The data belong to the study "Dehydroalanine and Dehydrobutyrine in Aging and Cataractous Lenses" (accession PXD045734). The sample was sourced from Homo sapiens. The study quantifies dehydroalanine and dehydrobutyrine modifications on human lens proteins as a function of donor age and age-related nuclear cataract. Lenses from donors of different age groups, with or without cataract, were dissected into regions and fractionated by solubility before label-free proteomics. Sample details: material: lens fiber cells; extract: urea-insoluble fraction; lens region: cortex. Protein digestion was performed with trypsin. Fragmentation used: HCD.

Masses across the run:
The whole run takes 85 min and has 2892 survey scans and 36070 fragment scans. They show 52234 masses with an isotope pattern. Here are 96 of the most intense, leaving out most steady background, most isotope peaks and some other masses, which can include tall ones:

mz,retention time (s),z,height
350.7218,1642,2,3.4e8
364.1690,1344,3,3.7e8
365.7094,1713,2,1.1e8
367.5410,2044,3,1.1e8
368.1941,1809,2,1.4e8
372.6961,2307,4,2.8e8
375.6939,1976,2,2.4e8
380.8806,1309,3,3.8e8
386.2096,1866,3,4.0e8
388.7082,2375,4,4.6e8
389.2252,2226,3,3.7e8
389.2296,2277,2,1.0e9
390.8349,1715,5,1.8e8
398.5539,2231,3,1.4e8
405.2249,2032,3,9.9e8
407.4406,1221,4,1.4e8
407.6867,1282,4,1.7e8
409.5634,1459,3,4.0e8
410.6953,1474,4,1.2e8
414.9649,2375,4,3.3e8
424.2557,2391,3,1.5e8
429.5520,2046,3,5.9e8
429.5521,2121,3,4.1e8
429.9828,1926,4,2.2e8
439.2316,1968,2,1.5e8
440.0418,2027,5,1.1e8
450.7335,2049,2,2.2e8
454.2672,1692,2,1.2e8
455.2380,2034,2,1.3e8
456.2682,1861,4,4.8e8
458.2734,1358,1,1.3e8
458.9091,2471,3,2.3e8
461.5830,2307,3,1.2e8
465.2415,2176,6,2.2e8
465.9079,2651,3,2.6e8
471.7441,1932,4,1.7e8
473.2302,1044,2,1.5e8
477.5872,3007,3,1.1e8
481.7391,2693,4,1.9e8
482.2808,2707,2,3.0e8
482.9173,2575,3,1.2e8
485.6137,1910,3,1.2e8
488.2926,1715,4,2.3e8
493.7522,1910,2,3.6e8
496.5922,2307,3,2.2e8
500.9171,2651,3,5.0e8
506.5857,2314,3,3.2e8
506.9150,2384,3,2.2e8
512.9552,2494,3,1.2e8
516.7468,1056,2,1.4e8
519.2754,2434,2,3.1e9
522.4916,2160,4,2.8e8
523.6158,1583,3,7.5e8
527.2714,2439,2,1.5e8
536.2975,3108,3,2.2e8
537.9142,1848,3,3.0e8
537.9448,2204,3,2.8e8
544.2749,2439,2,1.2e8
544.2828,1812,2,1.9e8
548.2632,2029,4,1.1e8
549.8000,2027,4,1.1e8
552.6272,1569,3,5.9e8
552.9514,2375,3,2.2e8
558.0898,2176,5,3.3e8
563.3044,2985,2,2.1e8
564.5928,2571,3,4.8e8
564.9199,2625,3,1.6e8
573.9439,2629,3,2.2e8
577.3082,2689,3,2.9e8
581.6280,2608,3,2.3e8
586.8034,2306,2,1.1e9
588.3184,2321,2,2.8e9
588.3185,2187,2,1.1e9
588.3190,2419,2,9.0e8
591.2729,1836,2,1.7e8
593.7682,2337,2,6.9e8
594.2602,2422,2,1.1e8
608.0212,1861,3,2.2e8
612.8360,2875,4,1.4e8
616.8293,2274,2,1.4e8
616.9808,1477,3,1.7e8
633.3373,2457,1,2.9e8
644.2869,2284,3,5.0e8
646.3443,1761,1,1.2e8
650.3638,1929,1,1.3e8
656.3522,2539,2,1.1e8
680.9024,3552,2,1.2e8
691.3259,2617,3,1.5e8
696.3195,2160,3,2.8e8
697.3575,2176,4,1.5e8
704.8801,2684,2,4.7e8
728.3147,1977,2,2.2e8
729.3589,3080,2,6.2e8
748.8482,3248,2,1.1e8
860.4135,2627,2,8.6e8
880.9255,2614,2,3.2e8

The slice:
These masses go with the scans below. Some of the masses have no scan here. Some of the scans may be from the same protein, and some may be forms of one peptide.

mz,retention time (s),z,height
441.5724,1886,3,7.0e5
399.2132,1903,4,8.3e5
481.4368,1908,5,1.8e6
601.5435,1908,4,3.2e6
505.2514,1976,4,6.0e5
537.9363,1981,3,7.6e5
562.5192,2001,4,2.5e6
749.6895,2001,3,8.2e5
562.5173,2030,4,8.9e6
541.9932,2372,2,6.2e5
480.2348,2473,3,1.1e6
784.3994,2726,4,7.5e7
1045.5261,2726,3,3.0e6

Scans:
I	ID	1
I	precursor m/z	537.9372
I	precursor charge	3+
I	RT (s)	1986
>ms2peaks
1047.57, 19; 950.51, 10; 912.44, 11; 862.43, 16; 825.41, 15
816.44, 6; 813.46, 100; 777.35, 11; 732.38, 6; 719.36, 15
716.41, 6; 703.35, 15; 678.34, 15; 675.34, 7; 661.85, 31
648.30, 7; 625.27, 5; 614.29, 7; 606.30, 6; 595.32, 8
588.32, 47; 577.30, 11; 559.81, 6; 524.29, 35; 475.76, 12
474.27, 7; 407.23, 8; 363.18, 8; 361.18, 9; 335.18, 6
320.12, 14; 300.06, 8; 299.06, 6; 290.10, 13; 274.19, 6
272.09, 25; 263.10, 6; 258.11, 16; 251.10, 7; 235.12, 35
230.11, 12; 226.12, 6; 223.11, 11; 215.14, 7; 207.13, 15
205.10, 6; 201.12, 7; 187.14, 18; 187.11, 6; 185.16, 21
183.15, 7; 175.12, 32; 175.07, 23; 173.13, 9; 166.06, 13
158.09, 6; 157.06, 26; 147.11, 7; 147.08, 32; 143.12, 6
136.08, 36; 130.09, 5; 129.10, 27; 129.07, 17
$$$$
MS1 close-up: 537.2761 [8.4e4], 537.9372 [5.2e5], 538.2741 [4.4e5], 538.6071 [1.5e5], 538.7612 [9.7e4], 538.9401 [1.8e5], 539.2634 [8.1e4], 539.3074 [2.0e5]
Candidate peptides:
1. SSDFGAPHPQVQSVR (prob. 99%)
Source protein: Beta-crystallin B2 (CRYBB2, P43320)
Explained peaks:
ion	m/z
int. GA	129.07
a2	147.08
b2-18	157.06
y1-17	158.09
b2	175.07
y1	175.12
int. SV	187.11
int. FG	205.10
int. PH-28	207.13
int. PQ	226.12
int. PH	235.12
int. DF	263.10
b3-18	272.09
y2	274.19
b3	290.10
int. DFG	320.12
int. HPQ	363.18
y7^2	407.23
y8^2	475.76
y9^2	524.29
y10^2	559.81
y11^2	588.32
y12^2	661.85
y6	716.41
y13^2	719.36
y7	813.46
y8	950.51
y9	1047.57

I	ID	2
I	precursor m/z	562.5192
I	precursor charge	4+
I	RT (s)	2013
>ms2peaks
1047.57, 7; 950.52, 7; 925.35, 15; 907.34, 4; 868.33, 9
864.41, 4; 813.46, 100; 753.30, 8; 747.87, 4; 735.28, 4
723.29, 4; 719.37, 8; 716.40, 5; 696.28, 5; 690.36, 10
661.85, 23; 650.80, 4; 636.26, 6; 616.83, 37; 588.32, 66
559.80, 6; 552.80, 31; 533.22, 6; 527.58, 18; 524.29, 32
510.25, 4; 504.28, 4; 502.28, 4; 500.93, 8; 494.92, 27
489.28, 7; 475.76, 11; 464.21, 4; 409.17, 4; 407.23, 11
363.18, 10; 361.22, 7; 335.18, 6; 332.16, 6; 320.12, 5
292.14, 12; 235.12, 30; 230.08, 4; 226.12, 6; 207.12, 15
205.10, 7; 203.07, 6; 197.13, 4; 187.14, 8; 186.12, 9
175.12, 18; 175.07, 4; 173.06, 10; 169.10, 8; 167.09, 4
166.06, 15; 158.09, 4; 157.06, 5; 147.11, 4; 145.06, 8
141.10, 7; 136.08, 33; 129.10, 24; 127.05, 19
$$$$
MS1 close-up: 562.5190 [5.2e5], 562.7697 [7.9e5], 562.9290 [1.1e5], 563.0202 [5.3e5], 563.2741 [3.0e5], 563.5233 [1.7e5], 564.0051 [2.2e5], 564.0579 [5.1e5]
Candidate peptides:
1. [+57.0215]-GDYKDSSDFGAPHPQVQSVR (prob. 45%)
2. GDYK[+57.0215]DSSDFGAPHPQVQSVR (prob. 15%)
3. GDYKD[+57.0215]SSDFGAPHPQVQSVR (prob. 10%)
Localization is not certain.
Source protein: Beta-crystallin B2 (CRYBB2, P43320), if the peptide is right
Explained peaks for the leading candidate:
ion	m/z
imm(Y)	136.08
int. AP-28	141.10
int. SS-18	157.06
y1-17	158.09
int. AP	169.10
int. SS	175.07
y1	175.12
int. DS	203.07
int. FG	205.10
int. PQ	226.12
b2	230.08
int. DFG	320.12
y3	361.22
int. HPQ	363.18
y7^2	407.23
y8^2	475.76
y4	489.28
y9^2	524.29
y10^2	559.80
y11^2	588.32
b5	636.26
y12^2	661.85
y6	716.40
y13^2	719.37
b6	723.29
y7	813.46
b8-18	907.34
b8	925.35
y8	950.52
y9	1047.57

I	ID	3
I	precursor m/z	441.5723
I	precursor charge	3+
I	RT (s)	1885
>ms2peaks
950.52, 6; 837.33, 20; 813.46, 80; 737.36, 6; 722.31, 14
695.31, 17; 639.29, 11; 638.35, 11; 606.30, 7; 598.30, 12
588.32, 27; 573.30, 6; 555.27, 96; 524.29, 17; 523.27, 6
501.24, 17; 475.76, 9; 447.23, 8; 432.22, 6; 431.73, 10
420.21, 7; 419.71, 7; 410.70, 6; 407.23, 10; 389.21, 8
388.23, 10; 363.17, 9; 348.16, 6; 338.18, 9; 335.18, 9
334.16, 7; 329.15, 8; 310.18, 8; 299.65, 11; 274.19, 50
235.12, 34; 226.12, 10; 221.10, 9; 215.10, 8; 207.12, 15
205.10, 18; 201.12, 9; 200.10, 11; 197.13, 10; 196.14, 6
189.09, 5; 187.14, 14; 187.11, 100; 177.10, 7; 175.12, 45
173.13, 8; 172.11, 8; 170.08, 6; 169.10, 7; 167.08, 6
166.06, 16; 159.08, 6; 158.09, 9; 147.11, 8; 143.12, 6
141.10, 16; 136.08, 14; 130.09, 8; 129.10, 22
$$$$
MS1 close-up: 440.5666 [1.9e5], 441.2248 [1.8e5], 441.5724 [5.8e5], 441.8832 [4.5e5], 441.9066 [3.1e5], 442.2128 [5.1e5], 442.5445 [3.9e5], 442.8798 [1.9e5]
Relative to scan 1, this peptide measures about 289.09 Da lighter. Recurring here: that scan's y1, y2, y7, y7^2, y8, y8^2, y9^2 and y11^2.
Candidate peptides:
1. FGAPHPQVQSVR (prob. 99%)
Source protein: Beta-crystallin B2 (CRYBB2, P43320)
Explained peaks:
ion	m/z
y1-17	158.09
y3-18^2	172.11
y1	175.12
a2	177.10
b2	205.10
int. GAP	226.12
y2	274.19
y7^2	407.23
y8^2	475.76
y9^2	524.29
y11^2	588.32
y7	813.46
y8	950.52

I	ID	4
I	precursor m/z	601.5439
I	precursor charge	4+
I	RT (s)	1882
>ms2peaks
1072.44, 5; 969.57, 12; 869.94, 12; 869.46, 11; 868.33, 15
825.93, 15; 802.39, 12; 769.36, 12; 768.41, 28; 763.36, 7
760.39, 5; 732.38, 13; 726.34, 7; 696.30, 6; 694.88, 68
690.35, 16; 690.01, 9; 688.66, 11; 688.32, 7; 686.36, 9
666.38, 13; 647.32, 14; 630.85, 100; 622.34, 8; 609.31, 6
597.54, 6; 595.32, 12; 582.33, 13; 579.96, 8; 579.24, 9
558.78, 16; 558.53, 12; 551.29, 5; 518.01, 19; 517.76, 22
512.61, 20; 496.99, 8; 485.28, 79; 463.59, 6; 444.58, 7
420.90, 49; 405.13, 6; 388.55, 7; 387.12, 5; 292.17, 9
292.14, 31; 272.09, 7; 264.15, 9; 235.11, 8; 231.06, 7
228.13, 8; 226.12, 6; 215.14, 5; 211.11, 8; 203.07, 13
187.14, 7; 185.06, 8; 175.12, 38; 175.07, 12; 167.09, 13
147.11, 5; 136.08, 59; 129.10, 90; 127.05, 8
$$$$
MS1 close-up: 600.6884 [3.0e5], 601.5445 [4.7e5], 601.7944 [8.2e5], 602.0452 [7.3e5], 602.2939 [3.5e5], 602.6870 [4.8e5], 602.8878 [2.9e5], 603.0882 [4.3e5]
Candidate peptides:
1. GDYKDSSDFGAPH[+57.0215]PQVQSVRR (prob. 90%)
Source protein: Beta-crystallin B2 (CRYBB2, P43320)
Explained peaks:
ion	m/z
imm(Y)	136.08
int. SS	175.07
y1	175.12
int. DS-18	185.06
int. DS	203.07
int. PQ	226.12
int. QV	228.13
int. PH[+57.0215]-28	264.15
int. PH[+57.0215]	292.14
int. YK	292.17
y9^3	388.55
int. DSSD	405.13
y10^3	420.90
y11^3	444.58
y12^3	463.59
y8^2	485.28
y13^3	512.61
y18^4	517.76
y18^4 M+1	518.01
y19^4	558.53
y19^4 M+1	558.78
b5	579.24
y15^3	579.96
y9^2	582.33
y10-17^2	622.34
y10^2	630.85
y17^3	647.32
y11^2	666.38
y12-17^2	686.36
y18^3	690.01
y18^3 M+1	690.35
y12^2	694.88
y13^2	768.41
y14^2	825.93
b8	868.33
y8	969.57

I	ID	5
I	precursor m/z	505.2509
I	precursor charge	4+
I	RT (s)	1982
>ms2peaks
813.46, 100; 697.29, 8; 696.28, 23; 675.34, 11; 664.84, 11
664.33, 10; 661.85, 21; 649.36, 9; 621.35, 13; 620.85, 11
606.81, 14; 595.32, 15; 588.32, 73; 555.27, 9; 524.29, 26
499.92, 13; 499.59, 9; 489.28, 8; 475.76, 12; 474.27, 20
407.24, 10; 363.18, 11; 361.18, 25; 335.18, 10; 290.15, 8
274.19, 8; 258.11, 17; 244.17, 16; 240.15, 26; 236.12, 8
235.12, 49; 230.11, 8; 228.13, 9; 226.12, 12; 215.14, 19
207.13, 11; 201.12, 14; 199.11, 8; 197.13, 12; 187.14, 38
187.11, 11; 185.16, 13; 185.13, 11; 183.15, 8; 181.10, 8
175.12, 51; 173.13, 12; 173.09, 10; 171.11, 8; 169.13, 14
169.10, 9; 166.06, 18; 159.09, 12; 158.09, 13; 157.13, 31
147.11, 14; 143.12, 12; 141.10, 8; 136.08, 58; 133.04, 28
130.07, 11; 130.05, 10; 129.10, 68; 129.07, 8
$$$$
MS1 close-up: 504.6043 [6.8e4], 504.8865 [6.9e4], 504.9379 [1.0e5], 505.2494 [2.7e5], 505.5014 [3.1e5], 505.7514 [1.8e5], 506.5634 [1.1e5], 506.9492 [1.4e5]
Against scan 1, this peptide measures about 406.18 Da heavier. The peaks in common include that scan's y1, y2, y7, y7^2, y8^2, y9^2, y11^2 and y12^2. Moved by the same mass: that scan's b3 to 696.28 (b6 here).
Candidate peptides:
1. YKDSSDFGAPHPQVQSVR (prob. 90%)
Source protein: Beta-crystallin B2 (CRYBB2, P43320)
Explained peaks:
ion	m/z
imm(Y)	136.08
y1-17	158.09
y1	175.12
int. GAP	226.12
y2	274.19
int. HPQ	363.18
y7^2	407.24
y8^2	475.76
y4	489.28
y9^2	524.29
y11^2	588.32
y12^2	661.85
b6	696.28
y7	813.46

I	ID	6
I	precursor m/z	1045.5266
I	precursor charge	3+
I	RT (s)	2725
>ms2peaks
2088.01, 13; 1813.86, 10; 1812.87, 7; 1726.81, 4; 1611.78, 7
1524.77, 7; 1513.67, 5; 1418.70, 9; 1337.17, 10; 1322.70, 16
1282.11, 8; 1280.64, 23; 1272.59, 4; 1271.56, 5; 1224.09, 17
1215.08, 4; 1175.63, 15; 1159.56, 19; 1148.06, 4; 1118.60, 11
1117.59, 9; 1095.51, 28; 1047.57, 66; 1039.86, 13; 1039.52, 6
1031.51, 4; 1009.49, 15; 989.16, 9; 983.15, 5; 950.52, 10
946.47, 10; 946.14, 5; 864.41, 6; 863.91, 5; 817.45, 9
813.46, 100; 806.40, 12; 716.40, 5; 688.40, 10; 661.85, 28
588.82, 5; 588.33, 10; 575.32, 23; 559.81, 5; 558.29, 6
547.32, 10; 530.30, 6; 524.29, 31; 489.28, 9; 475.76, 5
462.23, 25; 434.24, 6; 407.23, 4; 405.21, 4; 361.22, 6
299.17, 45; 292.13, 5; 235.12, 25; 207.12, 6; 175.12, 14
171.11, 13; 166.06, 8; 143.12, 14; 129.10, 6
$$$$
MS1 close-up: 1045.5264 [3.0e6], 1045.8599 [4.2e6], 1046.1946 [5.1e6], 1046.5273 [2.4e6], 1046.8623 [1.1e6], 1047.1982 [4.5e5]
Against scan 5, the neutral mass is about 1116.58 Da heavier. Shared peaks include that scan's y1, y4, y7, y7^2, y8^2, y9^2 and y12^2. Shifted by that mass: that scan's b6 to 1812.87 (b16 here).
Candidate peptides:
1. GLQYLLEKGDYKDSSDFGAPHPQVQSVR (prob. 99%)
Source protein: Beta-crystallin B2 (CRYBB2, P43320)
Explained peaks:
ion	m/z
a2	143.12
b2	171.11
y1	175.12
int. PH-28	207.12
int. PH	235.12
int. QY	292.13
b3	299.17
y3	361.22
int. LQY	405.21
y7^2	407.23
a4	434.24
b4	462.23
y8^2	475.76
y4	489.28
y9^2	524.29
a5	547.32
b5-17	558.29
y10^2	559.81
b5	575.32
y12^2	661.85
b6	688.40
y6	716.40
y15^2	806.40
y7	813.46
b7	817.45
y16^2	863.91
y16^2 M+1	864.41
y25^3	946.14
y25^3 M+1	946.47
y8	950.52
y18^2	1009.49
p-18^3	1039.52
p-17^3	1039.86
y9	1047.57
y20^2	1095.51
b10	1117.59
y10	1118.60
y21^2	1159.56
y11	1175.63
y22-18^2	1215.08
y22^2	1224.09
y12	1322.70
y24^2	1337.17
y25^2	1418.70
y14	1524.77
y15	1611.78
y16	1726.81
b16	1812.87
b16 M+1	1813.86
b19	2088.01

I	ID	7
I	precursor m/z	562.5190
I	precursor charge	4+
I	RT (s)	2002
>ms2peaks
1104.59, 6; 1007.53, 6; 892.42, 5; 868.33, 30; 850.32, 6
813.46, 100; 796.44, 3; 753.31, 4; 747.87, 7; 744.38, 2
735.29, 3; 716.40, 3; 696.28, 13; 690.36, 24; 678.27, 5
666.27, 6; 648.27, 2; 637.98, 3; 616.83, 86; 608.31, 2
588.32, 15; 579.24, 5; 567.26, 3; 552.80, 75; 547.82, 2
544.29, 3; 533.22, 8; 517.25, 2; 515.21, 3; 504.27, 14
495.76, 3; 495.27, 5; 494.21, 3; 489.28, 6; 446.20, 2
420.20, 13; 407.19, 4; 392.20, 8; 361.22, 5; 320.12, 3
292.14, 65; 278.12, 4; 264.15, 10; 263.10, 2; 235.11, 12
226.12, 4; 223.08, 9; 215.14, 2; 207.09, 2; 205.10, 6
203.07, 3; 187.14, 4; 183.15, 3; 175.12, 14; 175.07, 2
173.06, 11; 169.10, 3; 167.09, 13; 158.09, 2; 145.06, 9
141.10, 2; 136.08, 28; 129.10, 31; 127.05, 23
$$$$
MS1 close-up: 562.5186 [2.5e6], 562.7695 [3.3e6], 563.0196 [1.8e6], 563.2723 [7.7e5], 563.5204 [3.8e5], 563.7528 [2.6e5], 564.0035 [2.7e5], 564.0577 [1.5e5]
Against scan 4, this peptide measures about 156.10 Da lighter. The peaks in common include scan 4's b5, b8 and y1. Moved by the same mass, divided by the ion's charge: that scan's y8 to 813.46 (y7 here), y9^2 to 504.27 (y8^2 here), y10^2 to 552.80 (y9^2 here), y11^2 to 588.32 (y10^2 here), y12^2 to 616.83 (y11^2 here).
Candidate peptides:
1. GDYKDSSDFGAPH[+57.0215]PQVQSVR (prob. 90%)
Source protein: Beta-crystallin B2 (CRYBB2, P43320)
Explained peaks:
ion	m/z
imm(Y)	136.08
int. AP-28	141.10
a2	145.06
y1-17	158.09
int. AP	169.10
b2	173.06
int. SS	175.07
y1	175.12
int. DS	203.07
int. FG	205.10
int. PQ	226.12
int. DF-28	235.11
int. DF	263.10
int. PH[+57.0215]-28	264.15
int. PH[+57.0215]	292.14
int. DFG	320.12
y3	361.22
int. DYK	407.19
int. H[+57.0215]PQ	420.20
b4-18	446.20
y4	489.28
y8-18^2	495.27
y8^2	504.27
int. PH[+57.0215]PQ	517.25
y9-17^2	544.29
y9^2	552.80
b5	579.24
y10^2	588.32
y11-17^2	608.31
y11^2	616.83
y17^3	637.98
b6-18	648.27
b6	666.27
y12^2	690.36
y6	716.40
b7-18	735.29
int. PH[+57.0215]PQVQ	744.38
y13^2	747.87
b7	753.31
y7	813.46
b8-18	850.32
b8	868.33
y16^2	892.42
y8	1007.53
y9	1104.59

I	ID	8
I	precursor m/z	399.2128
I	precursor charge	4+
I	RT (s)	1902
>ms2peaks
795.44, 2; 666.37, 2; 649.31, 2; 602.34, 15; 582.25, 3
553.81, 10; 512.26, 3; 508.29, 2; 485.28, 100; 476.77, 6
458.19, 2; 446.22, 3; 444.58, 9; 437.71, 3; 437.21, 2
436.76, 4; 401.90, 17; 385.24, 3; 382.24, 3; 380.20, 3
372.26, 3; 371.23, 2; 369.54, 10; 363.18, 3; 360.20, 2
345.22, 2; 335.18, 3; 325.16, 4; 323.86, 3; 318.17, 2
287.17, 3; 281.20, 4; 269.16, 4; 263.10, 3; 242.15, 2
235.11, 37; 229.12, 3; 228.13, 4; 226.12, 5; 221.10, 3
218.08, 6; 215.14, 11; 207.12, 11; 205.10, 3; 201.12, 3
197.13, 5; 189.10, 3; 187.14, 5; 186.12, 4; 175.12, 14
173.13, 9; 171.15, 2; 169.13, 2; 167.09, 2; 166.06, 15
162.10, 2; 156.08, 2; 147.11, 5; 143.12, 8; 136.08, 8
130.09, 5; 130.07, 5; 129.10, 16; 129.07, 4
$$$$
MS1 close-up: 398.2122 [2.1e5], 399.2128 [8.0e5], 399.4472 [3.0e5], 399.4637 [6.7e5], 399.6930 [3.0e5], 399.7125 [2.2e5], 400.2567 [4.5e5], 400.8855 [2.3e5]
Candidate peptides:
1. DFGAPHPQVQSVRR (prob. 85%)
Source protein: Beta-crystallin B2 (CRYBB2, P43320)
Explained peaks:
ion	m/z
int. GA	129.07
y1	175.12
int. FG	205.10
int. PQ	226.12
int. QV	228.13
a2	235.11
b2	263.10
y8^3	323.86
int. HPQ	363.18
y9^3	369.54
y10^3	401.90
y7^2	436.76
y12^3	444.58
y8-17^2	476.77
y8^2	485.28
y9^2	553.81
y10^2	602.34
y12^2	666.37

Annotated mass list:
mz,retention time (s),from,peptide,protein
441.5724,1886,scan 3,FGAPHPQVQSVR,CRYBB2
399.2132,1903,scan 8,DFGAPHPQVQSVRR,CRYBB2
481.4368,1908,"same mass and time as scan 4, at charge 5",GDYKDSSDFGAPH[+57.0215]PQVQSVRR,CRYBB2
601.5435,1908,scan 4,GDYKDSSDFGAPH[+57.0215]PQVQSVRR,CRYBB2
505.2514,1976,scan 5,YKDSSDFGAPHPQVQSVR,CRYBB2
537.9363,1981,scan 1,SSDFGAPHPQVQSVR,CRYBB2
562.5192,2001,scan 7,GDYKDSSDFGAPH[+57.0215]PQVQSVR,CRYBB2
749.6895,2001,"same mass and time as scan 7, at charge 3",GDYKDSSDFGAPH[+57.0215]PQVQSVR,CRYBB2
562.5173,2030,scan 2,[+57.0215]-GDYKDSSDFGAPHPQVQSVR (only a guess),"CRYBB2, if the peptide is right"
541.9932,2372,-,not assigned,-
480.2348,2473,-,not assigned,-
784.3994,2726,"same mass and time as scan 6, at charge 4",GLQYLLEKGDYKDSSDFGAPHPQVQSVR,CRYBB2
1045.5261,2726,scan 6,GLQYLLEKGDYKDSSDFGAPHPQVQSVR,CRYBB2

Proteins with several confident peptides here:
- Scans 1, 3, 4, 5, 6, 7 and 8: 7 peptides of Beta-crystallin B2 (CRYBB2, P43320). These scans cover residues 161-189 of its 205 residues. Scan 2 may belong here too.